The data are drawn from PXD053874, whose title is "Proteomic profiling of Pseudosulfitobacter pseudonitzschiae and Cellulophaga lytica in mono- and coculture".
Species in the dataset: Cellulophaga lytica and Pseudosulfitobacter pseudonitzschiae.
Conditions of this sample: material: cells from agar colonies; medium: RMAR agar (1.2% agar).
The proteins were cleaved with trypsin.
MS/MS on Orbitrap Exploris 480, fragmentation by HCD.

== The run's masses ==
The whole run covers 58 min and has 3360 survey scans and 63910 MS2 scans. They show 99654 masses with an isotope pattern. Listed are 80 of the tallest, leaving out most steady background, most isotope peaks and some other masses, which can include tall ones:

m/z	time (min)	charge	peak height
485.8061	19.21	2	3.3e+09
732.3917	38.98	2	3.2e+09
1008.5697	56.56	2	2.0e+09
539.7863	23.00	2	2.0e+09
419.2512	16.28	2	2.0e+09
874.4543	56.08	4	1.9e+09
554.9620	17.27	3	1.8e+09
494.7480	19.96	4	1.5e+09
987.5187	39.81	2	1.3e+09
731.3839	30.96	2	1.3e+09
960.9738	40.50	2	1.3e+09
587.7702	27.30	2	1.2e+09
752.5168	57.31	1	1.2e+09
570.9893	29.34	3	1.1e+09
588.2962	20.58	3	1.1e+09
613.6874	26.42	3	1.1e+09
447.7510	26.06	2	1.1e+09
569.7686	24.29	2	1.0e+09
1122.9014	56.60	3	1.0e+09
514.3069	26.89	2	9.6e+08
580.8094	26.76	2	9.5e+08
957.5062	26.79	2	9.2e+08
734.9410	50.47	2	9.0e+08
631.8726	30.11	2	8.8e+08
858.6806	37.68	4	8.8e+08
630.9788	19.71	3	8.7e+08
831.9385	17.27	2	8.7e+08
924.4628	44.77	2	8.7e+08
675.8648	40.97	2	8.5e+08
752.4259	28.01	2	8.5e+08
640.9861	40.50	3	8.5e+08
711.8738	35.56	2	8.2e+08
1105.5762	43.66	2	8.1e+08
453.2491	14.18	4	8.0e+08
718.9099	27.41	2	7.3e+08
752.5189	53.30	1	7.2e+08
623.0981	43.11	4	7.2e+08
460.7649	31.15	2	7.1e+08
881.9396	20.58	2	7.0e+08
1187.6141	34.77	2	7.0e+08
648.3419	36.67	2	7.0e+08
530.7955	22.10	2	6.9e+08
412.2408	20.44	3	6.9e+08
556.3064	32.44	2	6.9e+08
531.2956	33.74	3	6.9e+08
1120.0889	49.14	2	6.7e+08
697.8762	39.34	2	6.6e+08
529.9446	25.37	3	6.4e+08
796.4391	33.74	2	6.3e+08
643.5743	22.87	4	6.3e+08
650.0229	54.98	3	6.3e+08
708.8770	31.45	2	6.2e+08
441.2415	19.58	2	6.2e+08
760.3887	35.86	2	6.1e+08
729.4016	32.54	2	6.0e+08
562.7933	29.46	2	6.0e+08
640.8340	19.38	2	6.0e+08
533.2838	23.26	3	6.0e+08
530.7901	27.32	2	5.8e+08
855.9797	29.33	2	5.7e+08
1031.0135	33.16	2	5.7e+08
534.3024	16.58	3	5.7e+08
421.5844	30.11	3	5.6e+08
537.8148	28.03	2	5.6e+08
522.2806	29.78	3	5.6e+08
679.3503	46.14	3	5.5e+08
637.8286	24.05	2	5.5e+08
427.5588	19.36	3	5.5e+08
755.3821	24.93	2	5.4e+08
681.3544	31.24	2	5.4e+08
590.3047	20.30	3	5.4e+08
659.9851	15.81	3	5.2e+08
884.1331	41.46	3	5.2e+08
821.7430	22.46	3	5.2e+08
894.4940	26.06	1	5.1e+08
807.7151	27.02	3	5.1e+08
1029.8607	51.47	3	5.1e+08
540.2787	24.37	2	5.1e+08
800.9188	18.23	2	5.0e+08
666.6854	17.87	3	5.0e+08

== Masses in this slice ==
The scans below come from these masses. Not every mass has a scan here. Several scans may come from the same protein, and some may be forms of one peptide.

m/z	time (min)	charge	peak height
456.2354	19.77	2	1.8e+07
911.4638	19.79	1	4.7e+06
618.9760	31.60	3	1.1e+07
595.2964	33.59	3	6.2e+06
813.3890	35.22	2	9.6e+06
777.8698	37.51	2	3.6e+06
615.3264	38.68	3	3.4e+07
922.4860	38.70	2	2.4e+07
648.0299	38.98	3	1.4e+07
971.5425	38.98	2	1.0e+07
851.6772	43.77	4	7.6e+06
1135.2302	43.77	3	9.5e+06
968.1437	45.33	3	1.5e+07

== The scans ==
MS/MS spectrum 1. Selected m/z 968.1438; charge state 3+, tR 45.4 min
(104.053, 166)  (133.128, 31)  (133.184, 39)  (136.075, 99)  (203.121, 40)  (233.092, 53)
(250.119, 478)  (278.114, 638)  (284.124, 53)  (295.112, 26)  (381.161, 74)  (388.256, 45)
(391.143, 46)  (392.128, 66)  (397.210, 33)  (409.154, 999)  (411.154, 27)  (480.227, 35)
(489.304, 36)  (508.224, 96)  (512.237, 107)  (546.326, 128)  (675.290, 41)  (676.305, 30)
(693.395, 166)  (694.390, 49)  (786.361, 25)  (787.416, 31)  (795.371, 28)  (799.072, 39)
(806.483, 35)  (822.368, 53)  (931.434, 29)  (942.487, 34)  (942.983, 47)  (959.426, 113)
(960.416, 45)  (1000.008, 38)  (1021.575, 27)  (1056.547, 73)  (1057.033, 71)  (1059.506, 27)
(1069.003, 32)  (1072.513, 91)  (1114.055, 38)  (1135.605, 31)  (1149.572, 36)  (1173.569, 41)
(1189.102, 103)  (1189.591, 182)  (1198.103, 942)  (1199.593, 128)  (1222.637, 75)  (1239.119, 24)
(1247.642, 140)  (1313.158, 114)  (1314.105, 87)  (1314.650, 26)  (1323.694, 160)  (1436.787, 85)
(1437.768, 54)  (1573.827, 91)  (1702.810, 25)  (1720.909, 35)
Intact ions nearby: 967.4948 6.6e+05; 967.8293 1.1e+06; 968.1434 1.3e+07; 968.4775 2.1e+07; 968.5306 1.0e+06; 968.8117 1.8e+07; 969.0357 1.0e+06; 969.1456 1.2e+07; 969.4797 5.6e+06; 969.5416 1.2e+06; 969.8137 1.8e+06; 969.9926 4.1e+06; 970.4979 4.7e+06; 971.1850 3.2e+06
Fragment annotation:
M immonium	104.05
Y immonium	136.08
a2	250.12
b2	278.11
PAD internal	284.12
YM internal	295.11
a3	381.16
y3	388.26
b3-18	391.14
b3-17	392.13
PADL internal	397.21
b3	409.15
a4	480.23
y4	489.30
b4	508.22
PADLD internal	512.24
y5	546.33
b6	676.31
y6	693.40
y14(2+)	787.42
y7	806.48
y16(2+)	942.49
y16(2+) iso1	942.98
y17(2+)	1000.01
y9	1021.58
y18(2+)	1056.55
y19(2+)	1114.06
y10	1135.61
y20(2+)	1149.57
y21-18(2+)	1189.10
y21-17(2+)	1189.59
y21(2+)	1198.10
y11	1222.64
y22-17(2+)	1239.12
y22(2+)	1247.64
y23(2+)	1313.16
y12	1323.69
y13	1436.79
y14	1573.83
y15	1720.91
Putative peptide: NYMVPADLDYFHLTSNNTIFGTQIK
Estimated confidence: 0.99
Protein: Phosphoserine aminotransferase (serC, F0RCS5)

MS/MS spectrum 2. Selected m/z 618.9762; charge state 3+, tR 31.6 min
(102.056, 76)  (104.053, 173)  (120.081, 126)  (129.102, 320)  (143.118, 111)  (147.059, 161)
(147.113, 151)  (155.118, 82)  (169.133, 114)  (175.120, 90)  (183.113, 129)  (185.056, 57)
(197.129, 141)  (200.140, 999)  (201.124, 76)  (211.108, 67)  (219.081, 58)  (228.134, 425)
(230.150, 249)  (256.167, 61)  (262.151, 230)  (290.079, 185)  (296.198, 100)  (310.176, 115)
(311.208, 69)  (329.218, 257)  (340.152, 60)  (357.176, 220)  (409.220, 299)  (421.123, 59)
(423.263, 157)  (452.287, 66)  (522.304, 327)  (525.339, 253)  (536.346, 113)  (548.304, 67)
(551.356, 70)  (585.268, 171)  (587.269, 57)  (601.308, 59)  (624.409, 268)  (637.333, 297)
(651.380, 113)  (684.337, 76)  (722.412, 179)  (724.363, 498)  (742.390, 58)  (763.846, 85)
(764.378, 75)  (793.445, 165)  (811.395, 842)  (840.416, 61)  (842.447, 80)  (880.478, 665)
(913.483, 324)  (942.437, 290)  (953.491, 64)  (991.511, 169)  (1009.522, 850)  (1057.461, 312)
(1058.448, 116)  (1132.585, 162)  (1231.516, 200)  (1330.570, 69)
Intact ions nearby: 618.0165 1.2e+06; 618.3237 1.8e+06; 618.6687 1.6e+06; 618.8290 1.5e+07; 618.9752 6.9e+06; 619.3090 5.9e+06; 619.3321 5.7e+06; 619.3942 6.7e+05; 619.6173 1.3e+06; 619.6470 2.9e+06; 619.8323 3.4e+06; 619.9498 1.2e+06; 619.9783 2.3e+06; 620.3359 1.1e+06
Fragment annotation:
M immonium	104.05
F immonium	120.08
VP-28 internal	169.13
y1	175.12
VP internal	197.13
MS internal	219.08
b2	230.15
y2	262.15
C[+71.0371]D internal	290.08
VPV internal	296.20
b3-18	311.21
b3	329.22
y3	409.22
C[+71.0371]DM internal	421.12
y4	522.30
b5	525.34
PVVC[+71.0371]D internal	585.27
b6	624.41
y5	637.33
y6	724.36
y7	811.40
b8	913.48
y8	942.44
y9	1057.46
y10	1231.52
y11	1330.57
Putative peptide: TKVPVVC[+71.0371]DMSSDIFSR
Estimated confidence: 0.90
Protein: Phosphoserine aminotransferase (serC, F0RCS5)
Probable co-eluting peptide: NLESAADILYK/2 at m/z 618.83, with y1 147.11, b2 228.13, y2 310.18, b3 357.18, y3 423.26, y4 536.35, y6 722.41, y7 793.45, y8 880.48, y9 1009.52

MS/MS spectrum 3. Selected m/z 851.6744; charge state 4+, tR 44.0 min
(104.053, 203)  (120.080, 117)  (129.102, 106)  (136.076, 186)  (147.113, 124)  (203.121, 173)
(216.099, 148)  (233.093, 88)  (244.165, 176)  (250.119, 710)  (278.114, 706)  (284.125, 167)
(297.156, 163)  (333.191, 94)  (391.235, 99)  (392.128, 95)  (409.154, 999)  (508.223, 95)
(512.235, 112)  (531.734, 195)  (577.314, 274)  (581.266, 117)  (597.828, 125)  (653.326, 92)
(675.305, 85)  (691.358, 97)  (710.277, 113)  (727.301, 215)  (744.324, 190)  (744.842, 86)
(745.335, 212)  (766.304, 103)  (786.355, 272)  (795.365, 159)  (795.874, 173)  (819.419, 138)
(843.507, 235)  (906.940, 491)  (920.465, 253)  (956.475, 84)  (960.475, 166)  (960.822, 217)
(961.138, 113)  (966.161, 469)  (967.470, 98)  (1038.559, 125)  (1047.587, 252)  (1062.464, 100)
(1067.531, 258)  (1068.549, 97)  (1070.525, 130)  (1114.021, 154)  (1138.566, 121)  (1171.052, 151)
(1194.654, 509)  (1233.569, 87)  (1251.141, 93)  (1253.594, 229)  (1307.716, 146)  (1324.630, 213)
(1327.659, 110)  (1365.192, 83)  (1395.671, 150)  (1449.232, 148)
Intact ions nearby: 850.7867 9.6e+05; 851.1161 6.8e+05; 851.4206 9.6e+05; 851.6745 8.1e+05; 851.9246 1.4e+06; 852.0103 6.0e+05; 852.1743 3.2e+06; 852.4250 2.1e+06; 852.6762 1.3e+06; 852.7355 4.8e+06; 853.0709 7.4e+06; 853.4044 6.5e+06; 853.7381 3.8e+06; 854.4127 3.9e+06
Against scan 1, the neutral mass is about 501.26 Da heavier. Shared peaks include scan 1's b2, b3 and b4. Shifted by that mass: scan 1's y5 to 1047.59 (y9 here), y6 to 1194.65 (y10 here).
Fragment annotation:
M immonium	104.05
F immonium	120.08
y1-18	129.10
Y immonium	136.08
y1	147.11
NT internal	216.10
y2	244.17
a2	250.12
b2	278.11
PAD internal	284.13
y3	391.24
b3-17	392.13
b3	409.15
b4	508.22
PADLD internal	512.24
y10(2+)	597.83
y25(3+)	966.16
y9	1047.59
y10	1194.65
Putative peptide: NYMVPADLDYFHLTSNNTIFGTQIKEFPK
Estimated confidence: 0.90
Protein: Phosphoserine aminotransferase (serC, F0RCS5)

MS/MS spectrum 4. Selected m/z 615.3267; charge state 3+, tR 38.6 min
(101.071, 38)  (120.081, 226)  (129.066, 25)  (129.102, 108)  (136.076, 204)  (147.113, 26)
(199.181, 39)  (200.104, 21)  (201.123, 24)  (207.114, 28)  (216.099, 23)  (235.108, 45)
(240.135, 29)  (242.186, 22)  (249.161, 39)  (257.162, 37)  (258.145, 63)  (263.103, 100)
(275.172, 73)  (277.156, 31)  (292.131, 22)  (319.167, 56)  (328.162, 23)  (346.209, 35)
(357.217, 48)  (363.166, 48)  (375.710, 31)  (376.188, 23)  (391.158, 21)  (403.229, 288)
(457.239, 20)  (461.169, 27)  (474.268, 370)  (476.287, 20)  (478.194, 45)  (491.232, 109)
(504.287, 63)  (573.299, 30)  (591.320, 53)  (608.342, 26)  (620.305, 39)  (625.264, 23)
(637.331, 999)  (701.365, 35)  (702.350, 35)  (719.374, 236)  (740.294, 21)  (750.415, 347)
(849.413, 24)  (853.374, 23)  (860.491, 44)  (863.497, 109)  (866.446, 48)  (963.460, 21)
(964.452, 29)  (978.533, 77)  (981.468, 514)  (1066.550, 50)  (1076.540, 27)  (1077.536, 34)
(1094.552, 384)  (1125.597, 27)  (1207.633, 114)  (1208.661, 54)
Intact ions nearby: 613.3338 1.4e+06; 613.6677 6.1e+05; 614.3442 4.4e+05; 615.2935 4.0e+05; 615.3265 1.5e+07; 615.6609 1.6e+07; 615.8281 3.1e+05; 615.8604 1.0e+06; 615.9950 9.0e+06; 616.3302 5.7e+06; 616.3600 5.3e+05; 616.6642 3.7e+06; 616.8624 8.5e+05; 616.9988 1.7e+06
Fragment annotation:
Q immonium	101.07
F immonium	120.08
AG internal	129.07
y1-18	129.10
Y immonium	136.08
y1	147.11
AQ internal	200.10
FS-28 internal	207.11
SQ internal	216.10
FS internal	235.11
b2	242.19
IY-28 internal	249.16
y2-18	257.16
y2-17	258.15
DF internal	263.10
y2	275.17
IY internal	277.16
YAG internal	292.13
y6(2+)	319.17
AGAQ internal	328.16
y3	346.21
b3	357.22
FSQ internal	363.17
y7(2+)	375.71
LDF internal	376.19
y4	403.23
y5-17	457.24
y5	474.27
a4	476.29
DFSQ internal	478.19
b8(2+)	491.23
b4	504.29
b5-18	573.30
b5	591.32
y6-17	620.31
y6	637.33
b6-18	701.37
b6-17	702.35
b6	719.37
y7	750.42
b7-17	849.41
y8	863.50
b7	866.45
b8-18	963.46
b8-17	964.45
y9	978.53
b8	981.47
b9-18	1076.54
b9-17	1077.54
b9	1094.55
y10	1125.60
b10	1207.63
Putative peptide: KLDFSQFDLIYAGAQK
Estimated confidence: 0.99
Protein: Phosphoserine aminotransferase (serC, F0RCS5)

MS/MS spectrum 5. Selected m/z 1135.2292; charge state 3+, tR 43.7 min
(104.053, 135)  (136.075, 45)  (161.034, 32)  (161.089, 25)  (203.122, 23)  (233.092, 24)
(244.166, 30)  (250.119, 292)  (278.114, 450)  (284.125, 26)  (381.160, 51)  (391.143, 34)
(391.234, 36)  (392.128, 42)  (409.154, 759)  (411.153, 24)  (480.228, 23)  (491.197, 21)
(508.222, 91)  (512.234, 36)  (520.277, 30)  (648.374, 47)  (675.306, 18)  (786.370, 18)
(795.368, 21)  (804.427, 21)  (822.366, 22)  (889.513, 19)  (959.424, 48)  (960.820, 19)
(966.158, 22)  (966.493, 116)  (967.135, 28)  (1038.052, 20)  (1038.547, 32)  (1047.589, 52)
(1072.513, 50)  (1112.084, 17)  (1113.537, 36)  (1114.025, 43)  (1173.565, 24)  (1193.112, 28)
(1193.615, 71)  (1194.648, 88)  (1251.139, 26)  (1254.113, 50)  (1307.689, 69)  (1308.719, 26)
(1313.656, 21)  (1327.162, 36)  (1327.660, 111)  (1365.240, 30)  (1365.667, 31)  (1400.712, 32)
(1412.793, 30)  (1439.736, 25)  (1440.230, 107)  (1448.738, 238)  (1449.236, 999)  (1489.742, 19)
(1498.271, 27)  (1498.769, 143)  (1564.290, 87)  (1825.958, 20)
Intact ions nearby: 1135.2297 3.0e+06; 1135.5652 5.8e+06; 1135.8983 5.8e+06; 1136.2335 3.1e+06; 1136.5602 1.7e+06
Same neutral mass as scan 3, at another charge and at about the same time. Shared peaks include that scan's b2, b3, b4, y2, y3, y9 and y10.
Fragment annotation:
M immonium	104.05
Y immonium	136.08
y2	244.17
a2	250.12
b2	278.11
PAD internal	284.13
a3	381.16
b3-18	391.14
y3	391.23
b3-17	392.13
b3	409.15
a4	480.23
b4-17	491.20
b4	508.22
PADLD internal	512.23
y4	520.28
y5	648.37
y7	889.51
y18(2+)	1038.05
y18(2+) iso1	1038.55
y9	1047.59
y20(2+)	1193.11
y20(2+) iso1	1193.62
y10	1194.65
y25-18(2+)	1439.74
y25-17(2+)	1440.23
y25(2+)	1448.74
y26-17(2+)	1489.74
y26(2+)	1498.27
Putative peptide: NYMVPADLDYFHLTSNNTIFGTQIKEFPK
Estimated confidence: 0.90
Protein: Phosphoserine aminotransferase (serC, F0RCS5)

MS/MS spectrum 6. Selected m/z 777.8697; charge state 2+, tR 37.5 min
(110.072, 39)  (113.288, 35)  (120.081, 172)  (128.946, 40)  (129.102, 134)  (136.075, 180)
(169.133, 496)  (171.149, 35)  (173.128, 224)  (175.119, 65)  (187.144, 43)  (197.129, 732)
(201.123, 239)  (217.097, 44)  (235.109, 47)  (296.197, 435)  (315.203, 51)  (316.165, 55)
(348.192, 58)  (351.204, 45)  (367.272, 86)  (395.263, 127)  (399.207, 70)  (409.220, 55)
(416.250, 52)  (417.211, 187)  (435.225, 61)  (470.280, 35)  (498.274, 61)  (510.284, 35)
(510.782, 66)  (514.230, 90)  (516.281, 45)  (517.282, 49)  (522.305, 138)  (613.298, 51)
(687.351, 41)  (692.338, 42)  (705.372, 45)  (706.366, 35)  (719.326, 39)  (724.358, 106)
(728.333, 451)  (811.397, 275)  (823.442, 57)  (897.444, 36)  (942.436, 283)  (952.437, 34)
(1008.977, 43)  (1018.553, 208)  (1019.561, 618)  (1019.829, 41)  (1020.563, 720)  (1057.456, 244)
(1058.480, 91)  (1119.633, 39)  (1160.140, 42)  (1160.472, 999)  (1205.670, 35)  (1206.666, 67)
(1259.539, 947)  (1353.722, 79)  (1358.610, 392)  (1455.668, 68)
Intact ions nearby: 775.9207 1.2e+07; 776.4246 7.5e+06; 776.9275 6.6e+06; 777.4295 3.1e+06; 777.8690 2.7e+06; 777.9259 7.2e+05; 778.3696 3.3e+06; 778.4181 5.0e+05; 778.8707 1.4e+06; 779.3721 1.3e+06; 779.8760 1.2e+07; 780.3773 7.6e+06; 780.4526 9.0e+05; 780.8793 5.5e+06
Against scan 2, the neutral mass is about 300.18 Da lighter. Recurring here: scan 2's y1, y3, y4, y6, y7, y8 and y9. Shifted by that mass: that scan's b8 to 613.30 (b6 here).
Fragment annotation:
F immonium	120.08
a2	169.13
y1	175.12
b2	197.13
FS-18 internal	217.10
FS internal	235.11
b3	296.20
IFS internal	348.19
a4	367.27
b4	395.26
PVVC internal	399.21
y3	409.22
a5	470.28
b5	498.27
PVVCD internal	514.23
y4	522.31
b6	613.30
y13-18(2+)	719.33
y6	724.36
y13(2+)	728.33
y7	811.40
y8	942.44
y9	1057.46
y10	1160.47
y11	1259.54
y12	1358.61
y13	1455.67
Putative peptide: VPVVCDMSSDIFSR
Estimated confidence: 0.90
Protein: Phosphoserine aminotransferase (serC, F0RCS5)

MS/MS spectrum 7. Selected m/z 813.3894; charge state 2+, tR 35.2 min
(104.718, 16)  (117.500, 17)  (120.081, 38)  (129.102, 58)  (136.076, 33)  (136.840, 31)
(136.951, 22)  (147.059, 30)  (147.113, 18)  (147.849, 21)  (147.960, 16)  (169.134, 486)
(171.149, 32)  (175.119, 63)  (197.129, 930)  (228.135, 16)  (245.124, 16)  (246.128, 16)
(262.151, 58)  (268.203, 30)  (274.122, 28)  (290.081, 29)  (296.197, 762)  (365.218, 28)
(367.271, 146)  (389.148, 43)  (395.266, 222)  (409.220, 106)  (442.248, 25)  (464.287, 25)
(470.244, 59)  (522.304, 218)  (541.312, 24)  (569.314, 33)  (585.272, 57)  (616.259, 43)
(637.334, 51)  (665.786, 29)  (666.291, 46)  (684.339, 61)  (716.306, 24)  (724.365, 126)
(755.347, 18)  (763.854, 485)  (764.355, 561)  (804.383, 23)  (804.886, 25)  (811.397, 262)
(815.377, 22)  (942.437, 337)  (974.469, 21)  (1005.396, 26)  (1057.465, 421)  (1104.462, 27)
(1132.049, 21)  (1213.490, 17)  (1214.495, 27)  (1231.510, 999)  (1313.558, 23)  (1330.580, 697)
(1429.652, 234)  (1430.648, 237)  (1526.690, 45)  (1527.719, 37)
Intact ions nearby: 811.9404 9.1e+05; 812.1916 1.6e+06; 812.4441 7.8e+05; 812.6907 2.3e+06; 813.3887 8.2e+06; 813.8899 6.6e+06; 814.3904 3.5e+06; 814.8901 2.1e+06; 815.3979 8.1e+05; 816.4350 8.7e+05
Against scan 6, the neutral mass is about 71.04 Da heavier. Shared peaks include scan 6's b4, y1, y3, y4, y6, y7, y8 and y9. Moved by the same mass: scan 6's b5 to 569.31, b6 to 684.34, y10 to 1231.51, y11 to 1330.58, y12 to 1429.65.
Fragment annotation:
F immonium	120.08
a2	169.13
y1	175.12
b2	197.13
y2-17	245.12
VC[+71.0371]-28 internal	246.13
y2	262.15
a3	268.20
VC[+71.0371] internal	274.12
C[+71.0371]D internal	290.08
b3	296.20
a4	367.27
VC[+71.0371]D internal	389.15
b4	395.27
y3	409.22
PVVC[+71.0371] internal	470.24
y4	522.30
b5	569.31
PVVC[+71.0371]D internal	585.27
y10(2+)	616.26
y5	637.33
b6	684.34
y6	724.37
y13-17(2+)	755.35
y13(2+)	763.85
y13(2+) iso1	764.36
prec-18(2+)	804.38
prec-18(2+) iso1	804.89
y7	811.40
b7	815.38
y8	942.44
y9	1057.47
b10	1104.46
y10-18	1213.49
y10-17	1214.50
y10	1231.51
y11-17	1313.56
y11	1330.58
y12	1429.65
y12 iso1	1430.65
y13	1526.69
Putative peptide: VPVVC[+71.0371]DMSSDIFSR
Estimated confidence: 0.90
Protein: Phosphoserine aminotransferase (serC, F0RCS5)

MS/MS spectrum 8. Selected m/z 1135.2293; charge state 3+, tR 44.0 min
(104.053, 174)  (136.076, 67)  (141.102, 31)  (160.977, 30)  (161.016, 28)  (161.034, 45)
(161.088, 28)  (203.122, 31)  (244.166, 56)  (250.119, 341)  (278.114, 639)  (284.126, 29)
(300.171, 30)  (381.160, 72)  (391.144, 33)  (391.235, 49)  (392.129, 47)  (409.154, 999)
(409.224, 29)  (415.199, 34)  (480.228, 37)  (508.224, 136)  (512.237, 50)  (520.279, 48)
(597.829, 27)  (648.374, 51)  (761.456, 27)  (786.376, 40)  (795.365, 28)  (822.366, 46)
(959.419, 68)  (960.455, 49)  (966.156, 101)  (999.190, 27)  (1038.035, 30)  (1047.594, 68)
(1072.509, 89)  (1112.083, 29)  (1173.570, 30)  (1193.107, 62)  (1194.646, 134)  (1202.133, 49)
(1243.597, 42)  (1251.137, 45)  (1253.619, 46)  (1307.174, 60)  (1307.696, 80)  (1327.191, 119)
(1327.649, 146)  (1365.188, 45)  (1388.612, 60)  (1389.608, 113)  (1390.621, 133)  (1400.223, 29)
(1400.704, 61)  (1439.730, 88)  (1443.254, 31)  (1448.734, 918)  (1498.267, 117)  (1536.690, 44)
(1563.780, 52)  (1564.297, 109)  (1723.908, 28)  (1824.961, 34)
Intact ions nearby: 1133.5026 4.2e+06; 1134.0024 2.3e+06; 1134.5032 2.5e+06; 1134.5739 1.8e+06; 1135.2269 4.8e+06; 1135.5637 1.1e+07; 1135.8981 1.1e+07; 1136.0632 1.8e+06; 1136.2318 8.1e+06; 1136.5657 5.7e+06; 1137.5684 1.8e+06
The same precursor as scan 5 and at about the same time. Shared peaks include that scan's y3, y4, y5, y9, y10, y20(2+), y25(2+) and y26(2+).
Fragment annotation:
M immonium	104.05
Y immonium	136.08
y2	244.17
a2	250.12
b2	278.11
PAD internal	284.13
a3	381.16
b3-18	391.14
y3	391.24
b3-17	392.13
b3	409.15
a4	480.23
b4	508.22
PADLD internal	512.24
y4	520.28
y10(2+)	597.83
y5	648.37
y6	761.46
y9	1047.59
y20(2+)	1193.11
y10	1194.65
y22(2+)	1307.17
y24(2+)	1400.22
y25-18(2+)	1439.73
y25(2+)	1448.73
y26(2+)	1498.27
y27(2+)	1563.78
y15	1723.91
y16	1824.96
Putative peptide: NYMVPADLDYFHLTSNNTIFGTQIKEFPK
Estimated confidence: 0.99
Protein: Phosphoserine aminotransferase (serC, F0RCS5)

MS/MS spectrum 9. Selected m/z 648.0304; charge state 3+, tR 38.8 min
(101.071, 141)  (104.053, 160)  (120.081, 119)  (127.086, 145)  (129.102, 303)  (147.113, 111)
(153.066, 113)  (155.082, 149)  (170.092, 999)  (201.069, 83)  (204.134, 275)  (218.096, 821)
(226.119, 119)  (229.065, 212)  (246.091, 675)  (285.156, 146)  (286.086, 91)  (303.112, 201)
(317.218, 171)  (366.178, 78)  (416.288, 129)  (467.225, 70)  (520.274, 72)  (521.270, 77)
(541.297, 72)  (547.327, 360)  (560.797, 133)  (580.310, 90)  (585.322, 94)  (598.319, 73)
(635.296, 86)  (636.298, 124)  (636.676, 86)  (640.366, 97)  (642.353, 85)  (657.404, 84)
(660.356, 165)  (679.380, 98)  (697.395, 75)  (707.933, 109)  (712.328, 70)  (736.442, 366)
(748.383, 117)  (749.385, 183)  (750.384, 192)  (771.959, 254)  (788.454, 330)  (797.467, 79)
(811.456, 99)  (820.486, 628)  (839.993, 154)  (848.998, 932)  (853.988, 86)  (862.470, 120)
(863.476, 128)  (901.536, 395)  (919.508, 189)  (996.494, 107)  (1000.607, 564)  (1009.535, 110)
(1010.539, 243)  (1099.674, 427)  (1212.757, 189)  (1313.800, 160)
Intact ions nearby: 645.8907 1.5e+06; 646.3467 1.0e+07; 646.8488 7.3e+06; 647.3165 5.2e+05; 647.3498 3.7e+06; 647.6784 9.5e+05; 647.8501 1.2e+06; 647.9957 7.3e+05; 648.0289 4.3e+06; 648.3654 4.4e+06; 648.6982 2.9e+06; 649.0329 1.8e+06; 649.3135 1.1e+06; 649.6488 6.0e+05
Fragment annotation:
M immonium	104.05
GP-28 internal	127.09
y1-18	129.10
y1	147.11
GP internal	155.08
y2	204.13
a2	218.10
GPA internal	226.12
b2-17	229.07
b2	246.09
b3-17	286.09
b3	303.11
y3	317.22
y4	416.29
PAGTTL internal	541.30
y16(3+)	547.33
prec-17(3+)	642.35
y12(2+)	657.40
y6	660.36
y13(2+)	707.93
y14(2+)	736.44
y15(2+)	771.96
y7	788.45
y16(2+)	820.49
y17-18(2+)	839.99
y17(2+)	849.00
y8	901.54
y9	1000.61
y10	1099.67
y11	1212.76
y12	1313.80
Putative peptide: NMGPAGTTLVVIKEDVLGK
Estimated confidence: 0.99
Protein: Phosphoserine aminotransferase (serC, F0RCS5)

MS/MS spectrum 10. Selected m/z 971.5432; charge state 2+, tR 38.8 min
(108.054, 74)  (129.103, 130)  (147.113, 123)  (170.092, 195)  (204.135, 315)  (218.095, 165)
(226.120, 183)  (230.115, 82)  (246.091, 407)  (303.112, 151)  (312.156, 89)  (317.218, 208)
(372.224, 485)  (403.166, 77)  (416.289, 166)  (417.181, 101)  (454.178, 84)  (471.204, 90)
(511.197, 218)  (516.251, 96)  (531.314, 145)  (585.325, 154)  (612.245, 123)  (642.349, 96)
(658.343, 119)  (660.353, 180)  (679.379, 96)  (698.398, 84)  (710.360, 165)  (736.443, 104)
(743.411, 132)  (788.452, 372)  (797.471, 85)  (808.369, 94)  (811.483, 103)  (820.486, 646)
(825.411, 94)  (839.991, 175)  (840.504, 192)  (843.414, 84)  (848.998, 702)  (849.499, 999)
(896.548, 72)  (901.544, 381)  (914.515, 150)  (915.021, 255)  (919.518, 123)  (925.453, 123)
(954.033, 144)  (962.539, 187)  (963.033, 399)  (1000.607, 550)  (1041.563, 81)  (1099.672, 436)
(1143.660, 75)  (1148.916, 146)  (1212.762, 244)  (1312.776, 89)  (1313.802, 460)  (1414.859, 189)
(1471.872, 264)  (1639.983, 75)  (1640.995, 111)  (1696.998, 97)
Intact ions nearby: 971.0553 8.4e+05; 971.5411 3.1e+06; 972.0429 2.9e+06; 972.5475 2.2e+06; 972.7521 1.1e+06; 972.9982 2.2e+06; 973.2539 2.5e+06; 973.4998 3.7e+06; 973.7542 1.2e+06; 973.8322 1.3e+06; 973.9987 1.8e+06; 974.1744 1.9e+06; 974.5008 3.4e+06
The same neutral mass as scan 9, at another charge and at about the same time. Recurring here: scan 9's y8, y9, y10, y11, y12, y14(2+), y16(2+) and y17(2+).
Fragment annotation:
y1-18	129.10
y1	147.11
y2	204.14
a2	218.10
GPA internal	226.12
AGT internal	230.12
b2	246.09
b3	303.11
y3	317.22
y4	416.29
b5-17	454.18
b5	471.20
b6-17	511.20
y5	531.31
b7-17	612.25
y6-18	642.35
y6	660.35
y14(2+)	736.44
y7	788.45
y16-18(2+)	811.48
y16(2+)	820.49
y17-18(2+)	839.99
b9	843.41
y17(2+)	849.00
y17(2+) iso1	849.50
y8	901.54
y18(2+)	914.52
y18(2+) iso1	915.02
b10-17	925.45
prec-18(2+)	962.54
prec-17(2+)	963.03
y9	1000.61
y10	1099.67
y11	1212.76
y12	1313.80
y13	1414.86
y14	1471.87
y16	1639.98
y16 iso1	1641.00
y17	1697.00
Putative peptide: NMGPAGTTLVVIKEDVLGK
Estimated confidence: 0.99
Protein: Phosphoserine aminotransferase (serC, F0RCS5)

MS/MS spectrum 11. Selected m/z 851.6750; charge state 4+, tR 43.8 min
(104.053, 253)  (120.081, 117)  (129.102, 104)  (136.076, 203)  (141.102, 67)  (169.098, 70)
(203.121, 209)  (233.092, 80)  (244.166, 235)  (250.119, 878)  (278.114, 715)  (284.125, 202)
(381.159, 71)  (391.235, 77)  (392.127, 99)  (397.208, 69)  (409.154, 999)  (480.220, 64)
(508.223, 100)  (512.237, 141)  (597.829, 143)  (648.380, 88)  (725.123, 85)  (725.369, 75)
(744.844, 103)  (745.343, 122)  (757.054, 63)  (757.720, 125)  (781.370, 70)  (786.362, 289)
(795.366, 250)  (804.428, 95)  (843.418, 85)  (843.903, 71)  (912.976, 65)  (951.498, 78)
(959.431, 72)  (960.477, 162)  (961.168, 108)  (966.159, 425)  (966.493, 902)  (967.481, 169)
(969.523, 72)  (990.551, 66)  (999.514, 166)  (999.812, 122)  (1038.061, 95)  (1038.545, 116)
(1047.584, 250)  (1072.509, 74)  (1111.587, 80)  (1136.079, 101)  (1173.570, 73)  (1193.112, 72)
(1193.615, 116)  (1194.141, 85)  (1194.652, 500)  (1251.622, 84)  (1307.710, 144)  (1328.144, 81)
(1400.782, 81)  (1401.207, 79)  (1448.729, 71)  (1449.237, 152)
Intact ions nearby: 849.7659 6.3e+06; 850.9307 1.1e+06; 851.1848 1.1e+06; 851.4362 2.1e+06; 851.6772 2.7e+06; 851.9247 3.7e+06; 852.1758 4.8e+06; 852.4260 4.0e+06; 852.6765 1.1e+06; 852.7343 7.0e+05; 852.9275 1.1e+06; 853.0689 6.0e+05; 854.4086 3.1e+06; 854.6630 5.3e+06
Same precursor as scan 3 and at about the same time. The peaks in common include that scan's b3, b4, y2, y3, y9, y10, y10(2+) and y25(3+).
Fragment annotation:
M immonium	104.05
F immonium	120.08
y1-18	129.10
Y immonium	136.08
PA-28 internal	141.10
PA internal	169.10
y2	244.17
a2	250.12
b2	278.11
PAD internal	284.13
a3	381.16
y3	391.24
b3-17	392.13
PADL internal	397.21
b3	409.15
b4	508.22
PADLD internal	512.24
y10(2+)	597.83
y5	648.38
b13-18(2+)	781.37
y16(2+)	912.98
y25(3+)	966.16
y25(3+) iso1	966.49
y17(2+)	969.52
y8	990.55
y18(2+)	1038.06
y9	1047.58
y19(2+)	1111.59
y20(2+)	1193.11
y20(2+) iso1	1193.62
y10	1194.65
y25(2+)	1448.73
y25(2+) iso1	1449.24
Putative peptide: NYMVPADLDYFHLTSNNTIFGTQIKEFPK
Estimated confidence: 0.99
Protein: Phosphoserine aminotransferase (serC, F0RCS5)

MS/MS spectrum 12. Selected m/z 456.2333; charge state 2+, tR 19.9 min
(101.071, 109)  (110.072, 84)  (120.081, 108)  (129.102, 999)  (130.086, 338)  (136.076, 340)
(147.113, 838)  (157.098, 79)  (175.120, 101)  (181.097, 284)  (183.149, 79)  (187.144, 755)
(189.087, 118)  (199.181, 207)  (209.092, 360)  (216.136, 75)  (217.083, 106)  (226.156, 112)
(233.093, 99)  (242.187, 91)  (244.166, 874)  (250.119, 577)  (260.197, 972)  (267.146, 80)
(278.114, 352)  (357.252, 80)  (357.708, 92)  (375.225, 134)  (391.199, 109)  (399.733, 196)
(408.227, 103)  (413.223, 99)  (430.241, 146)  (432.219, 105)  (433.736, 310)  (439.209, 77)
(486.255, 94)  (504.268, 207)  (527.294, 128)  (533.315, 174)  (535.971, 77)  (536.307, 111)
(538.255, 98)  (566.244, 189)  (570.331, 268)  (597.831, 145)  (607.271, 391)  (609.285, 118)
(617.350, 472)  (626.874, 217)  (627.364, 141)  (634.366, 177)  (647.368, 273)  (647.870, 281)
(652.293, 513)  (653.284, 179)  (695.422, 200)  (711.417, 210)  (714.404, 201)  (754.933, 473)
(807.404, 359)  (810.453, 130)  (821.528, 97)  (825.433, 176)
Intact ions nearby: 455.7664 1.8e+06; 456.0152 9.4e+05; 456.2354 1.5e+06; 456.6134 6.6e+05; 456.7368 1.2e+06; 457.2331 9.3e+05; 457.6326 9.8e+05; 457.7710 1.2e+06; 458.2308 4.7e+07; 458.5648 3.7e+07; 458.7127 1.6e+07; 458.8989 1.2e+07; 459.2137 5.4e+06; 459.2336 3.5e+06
Fragment annotation:
y1-18	129.10
y1-17	130.09
Y immonium	136.08
y1	147.11
y2-18	226.16
y2	244.17
a2	250.12
b2	278.11
y3	357.25
NYI internal	391.20
Putative peptide: NYNYIPK
Estimated confidence: 0.90
Protein: Phosphoserine aminotransferase (serC, F0RCS5)

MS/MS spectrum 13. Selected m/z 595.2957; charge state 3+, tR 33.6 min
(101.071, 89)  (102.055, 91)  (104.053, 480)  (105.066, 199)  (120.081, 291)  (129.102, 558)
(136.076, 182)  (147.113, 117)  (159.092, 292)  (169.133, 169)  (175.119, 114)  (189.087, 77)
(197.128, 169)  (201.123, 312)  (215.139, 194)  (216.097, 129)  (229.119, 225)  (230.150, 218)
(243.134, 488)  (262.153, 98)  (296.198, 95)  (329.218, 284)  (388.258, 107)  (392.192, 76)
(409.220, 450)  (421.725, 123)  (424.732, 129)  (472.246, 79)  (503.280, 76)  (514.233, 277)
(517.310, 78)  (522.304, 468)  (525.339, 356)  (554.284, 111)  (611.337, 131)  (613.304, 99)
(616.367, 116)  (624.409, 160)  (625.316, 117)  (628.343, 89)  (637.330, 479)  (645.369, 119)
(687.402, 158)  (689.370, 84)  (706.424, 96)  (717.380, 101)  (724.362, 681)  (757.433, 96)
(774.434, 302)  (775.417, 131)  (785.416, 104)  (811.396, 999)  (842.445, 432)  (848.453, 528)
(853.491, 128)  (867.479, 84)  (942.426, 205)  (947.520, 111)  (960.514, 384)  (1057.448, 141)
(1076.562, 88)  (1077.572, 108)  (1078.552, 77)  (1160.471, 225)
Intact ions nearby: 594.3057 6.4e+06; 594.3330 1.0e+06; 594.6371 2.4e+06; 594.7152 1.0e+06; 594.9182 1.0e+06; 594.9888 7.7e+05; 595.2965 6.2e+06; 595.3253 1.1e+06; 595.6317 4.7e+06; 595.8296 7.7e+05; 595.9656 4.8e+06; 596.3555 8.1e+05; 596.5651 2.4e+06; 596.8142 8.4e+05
Relative to scan 2, the neutral mass is about 71.04 Da lighter. Recurring here: that scan's y1, y2, y3, y4, y5, y6, y7 and y8. Shifted by that mass: scan 2's b8 to 842.45, y10 to 1160.47.
Fragment annotation:
M immonium	104.05
F immonium	120.08
VP-28 internal	169.13
y1	175.12
VP internal	197.13
DI-28 internal	201.12
DI internal	229.12
b2	230.15
y2	262.15
VPV internal	296.20
b3	329.22
y3-17	392.19
y3	409.22
b8(2+)	421.73
PVVCD internal	514.23
y4	522.30
b5	525.34
b6	624.41
y5	637.33
y6	724.36
y7	811.40
b8	842.45
y8	942.43
y10	1160.47
Putative peptide: TKVPVVCDMSSDIFSR
Estimated confidence: 0.90
Protein: Phosphoserine aminotransferase (serC, F0RCS5)

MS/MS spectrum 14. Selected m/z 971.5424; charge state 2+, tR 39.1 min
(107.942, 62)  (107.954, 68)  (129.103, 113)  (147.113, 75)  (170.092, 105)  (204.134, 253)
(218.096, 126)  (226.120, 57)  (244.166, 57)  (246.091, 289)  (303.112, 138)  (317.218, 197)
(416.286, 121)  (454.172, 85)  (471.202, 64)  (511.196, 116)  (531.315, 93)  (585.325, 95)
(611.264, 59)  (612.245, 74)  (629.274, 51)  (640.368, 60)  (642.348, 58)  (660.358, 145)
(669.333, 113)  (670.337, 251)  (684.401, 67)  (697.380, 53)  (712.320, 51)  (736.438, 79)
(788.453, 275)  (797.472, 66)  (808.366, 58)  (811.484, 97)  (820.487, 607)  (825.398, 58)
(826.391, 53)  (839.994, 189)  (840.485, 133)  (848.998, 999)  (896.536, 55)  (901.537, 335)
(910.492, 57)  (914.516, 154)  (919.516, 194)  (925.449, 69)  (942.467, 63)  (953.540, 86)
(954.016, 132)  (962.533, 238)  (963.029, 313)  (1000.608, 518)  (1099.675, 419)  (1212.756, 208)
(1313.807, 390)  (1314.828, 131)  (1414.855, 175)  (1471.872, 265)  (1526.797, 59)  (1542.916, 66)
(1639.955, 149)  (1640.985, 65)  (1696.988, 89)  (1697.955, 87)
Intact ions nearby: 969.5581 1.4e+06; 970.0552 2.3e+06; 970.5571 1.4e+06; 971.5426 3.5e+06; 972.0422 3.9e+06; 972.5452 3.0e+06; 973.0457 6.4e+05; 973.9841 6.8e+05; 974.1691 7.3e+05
The same neutral mass as scan 9, in a different charge state and at about the same time. Recurring here: scan 9's y8, y9, y10, y11, y12, y14(2+), y16(2+) and y17(2+).
Fragment annotation:
y1-18	129.10
y1	147.11
y2	204.13
a2	218.10
GPA internal	226.12
b2	246.09
b3	303.11
y3	317.22
y4	416.29
b5-17	454.17
b5	471.20
b6-17	511.20
y5	531.32
b7-18	611.26
b7-17	612.25
b7	629.27
y6-18	642.35
y6	660.36
b14-18(2+)	697.38
y14(2+)	736.44
y7	788.45
y16-18(2+)	811.48
y16(2+)	820.49
b9-18	825.40
y17-18(2+)	839.99
y17-17(2+)	840.49
y17(2+)	849.00
y8	901.54
y18(2+)	914.52
b10-17	925.45
b10	942.47
prec-18(2+)	962.53
prec-17(2+)	963.03
y9	1000.61
y10	1099.68
y11	1212.76
y12	1313.81
y13	1414.86
y14	1471.87
b15	1526.80
y15	1542.92
y16	1639.96
y17	1696.99
Putative peptide: NMGPAGTTLVVIKEDVLGK
Estimated confidence: 0.99
Protein: Phosphoserine aminotransferase (serC, F0RCS5)

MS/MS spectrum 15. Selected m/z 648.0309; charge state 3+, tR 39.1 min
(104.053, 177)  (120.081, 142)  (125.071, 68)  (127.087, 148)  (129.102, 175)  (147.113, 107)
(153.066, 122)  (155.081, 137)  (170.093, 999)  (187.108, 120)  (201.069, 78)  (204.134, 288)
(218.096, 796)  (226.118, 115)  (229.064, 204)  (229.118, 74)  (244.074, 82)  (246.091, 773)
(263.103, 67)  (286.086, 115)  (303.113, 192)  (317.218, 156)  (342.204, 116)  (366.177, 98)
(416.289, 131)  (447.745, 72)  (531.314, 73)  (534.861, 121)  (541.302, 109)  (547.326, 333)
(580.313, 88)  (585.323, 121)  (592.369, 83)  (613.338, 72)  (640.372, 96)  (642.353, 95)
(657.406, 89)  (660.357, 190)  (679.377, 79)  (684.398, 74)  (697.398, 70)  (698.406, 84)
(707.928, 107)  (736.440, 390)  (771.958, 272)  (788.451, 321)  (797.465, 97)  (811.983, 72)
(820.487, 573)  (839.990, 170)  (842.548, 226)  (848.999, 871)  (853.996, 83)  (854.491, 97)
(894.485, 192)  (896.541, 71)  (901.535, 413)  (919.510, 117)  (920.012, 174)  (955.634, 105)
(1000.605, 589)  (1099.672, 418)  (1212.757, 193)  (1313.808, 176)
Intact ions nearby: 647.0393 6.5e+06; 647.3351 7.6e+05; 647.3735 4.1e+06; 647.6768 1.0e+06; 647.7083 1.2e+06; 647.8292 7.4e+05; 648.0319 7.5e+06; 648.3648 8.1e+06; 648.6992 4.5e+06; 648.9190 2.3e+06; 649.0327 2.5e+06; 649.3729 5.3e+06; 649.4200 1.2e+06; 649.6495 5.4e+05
Same neutral mass as scan 14, at another charge and at about the same time. The peaks in common include scan 14's y8, y9, y10, y11, y12, y14(2+), y16(2+) and y17(2+).
Fragment annotation:
M immonium	104.05
GP-28 internal	127.09
y1-18	129.10
y1	147.11
GP internal	155.08
y2-17	187.11
y2	204.13
a2	218.10
GPA internal	226.12
b2-17	229.06
b2	246.09
b3-17	286.09
b3	303.11
y3	317.22
y4	416.29
y5	531.31
PAGTTL internal	541.30
y16(3+)	547.33
prec-17(3+)	642.35
y12(2+)	657.41
y6	660.36
y13(2+)	707.93
y14(2+)	736.44
y15(2+)	771.96
y7	788.45
y16(2+)	820.49
y17-18(2+)	839.99
y17(2+)	849.00
y8	901.54
y9	1000.61
y10	1099.67
y11	1212.76
y12	1313.81
Putative peptide: NMGPAGTTLVVIKEDVLGK
Estimated confidence: 0.99
Protein: Phosphoserine aminotransferase (serC, F0RCS5)

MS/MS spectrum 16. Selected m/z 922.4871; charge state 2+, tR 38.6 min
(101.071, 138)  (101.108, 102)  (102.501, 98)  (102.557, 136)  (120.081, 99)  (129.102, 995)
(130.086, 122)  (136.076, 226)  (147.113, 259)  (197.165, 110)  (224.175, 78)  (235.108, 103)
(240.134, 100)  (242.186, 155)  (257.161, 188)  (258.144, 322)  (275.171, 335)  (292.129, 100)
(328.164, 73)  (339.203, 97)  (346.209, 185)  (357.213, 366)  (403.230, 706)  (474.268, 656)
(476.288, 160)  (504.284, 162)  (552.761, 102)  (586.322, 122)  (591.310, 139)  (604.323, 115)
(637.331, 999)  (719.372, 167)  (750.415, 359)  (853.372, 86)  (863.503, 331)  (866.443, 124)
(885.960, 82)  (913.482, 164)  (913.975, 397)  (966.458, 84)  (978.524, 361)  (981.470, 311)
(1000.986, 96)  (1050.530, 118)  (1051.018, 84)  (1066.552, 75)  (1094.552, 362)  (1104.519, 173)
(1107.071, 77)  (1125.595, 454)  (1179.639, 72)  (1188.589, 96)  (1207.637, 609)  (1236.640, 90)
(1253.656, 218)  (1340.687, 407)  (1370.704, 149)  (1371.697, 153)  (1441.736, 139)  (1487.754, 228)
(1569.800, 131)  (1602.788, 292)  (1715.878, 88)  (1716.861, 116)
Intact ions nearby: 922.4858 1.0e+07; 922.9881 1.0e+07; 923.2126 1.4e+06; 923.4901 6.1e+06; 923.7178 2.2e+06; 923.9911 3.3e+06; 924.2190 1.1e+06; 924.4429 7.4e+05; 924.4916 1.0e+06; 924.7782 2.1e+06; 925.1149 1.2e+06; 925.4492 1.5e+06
Same neutral mass as scan 4, in a different charge state and at about the same time. The peaks in common include scan 4's y3, y4, y5, y6, y7, y8, y9 and y10.
Fragment annotation:
Q immonium	101.07
a1	101.11
F immonium	120.08
y1-18	129.10
y1-17	130.09
Y immonium	136.08
y1	147.11
b2-18	224.18
FS internal	235.11
b2	242.19
y2-18	257.16
y2-17	258.14
y2	275.17
YAG internal	292.13
AGAQ internal	328.16
b3-18	339.20
y3	346.21
b3	357.21
y4	403.23
y5	474.27
a4	476.29
b4	504.28
b5	591.31
b10(2+)	604.32
y6	637.33
b6	719.37
y7	750.42
y8	863.50
b7	866.44
prec-18(2+)	913.48
prec-17(2+)	913.98
y9	978.52
b8	981.47
a9	1066.55
b9	1094.55
y10	1125.60
a10	1179.64
b10	1207.64
y11	1253.66
y12	1340.69
b11	1370.70
b11 iso1	1371.70
b12	1441.74
y13	1487.75
b14	1569.80
y14	1602.79
y15	1715.88
Putative peptide: KLDFSQFDLIYAGAQK
Estimated confidence: 0.99
Protein: Phosphoserine aminotransferase (serC, F0RCS5)

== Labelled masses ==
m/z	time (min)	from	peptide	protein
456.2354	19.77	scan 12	NYNYIPK	serC
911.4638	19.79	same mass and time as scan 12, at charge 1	NYNYIPK	serC
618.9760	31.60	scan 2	TKVPVVC[+71.0371]DMSSDIFSR	serC
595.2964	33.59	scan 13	TKVPVVCDMSSDIFSR	serC
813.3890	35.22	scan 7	VPVVC[+71.0371]DMSSDIFSR	serC
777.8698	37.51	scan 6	VPVVCDMSSDIFSR	serC
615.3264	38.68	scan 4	KLDFSQFDLIYAGAQK	serC
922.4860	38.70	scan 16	KLDFSQFDLIYAGAQK	serC
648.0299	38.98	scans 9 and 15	NMGPAGTTLVVIKEDVLGK	serC
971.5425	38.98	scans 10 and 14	NMGPAGTTLVVIKEDVLGK	serC
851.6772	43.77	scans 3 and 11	NYMVPADLDYFHLTSNNTIFGTQIKEFPK	serC
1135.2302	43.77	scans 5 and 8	NYMVPADLDYFHLTSNNTIFGTQIKEFPK	serC
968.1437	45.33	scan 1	NYMVPADLDYFHLTSNNTIFGTQIK	serC

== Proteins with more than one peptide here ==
- Scans 1, 2, 3, 4, 5, 6, 7, 8, 9, 10, 11, 12, 13, 14, 15 and 16: 7 peptides of Phosphoserine aminotransferase (serC, F0RCS5). These scans cover residues 124-210 of its 354 residues.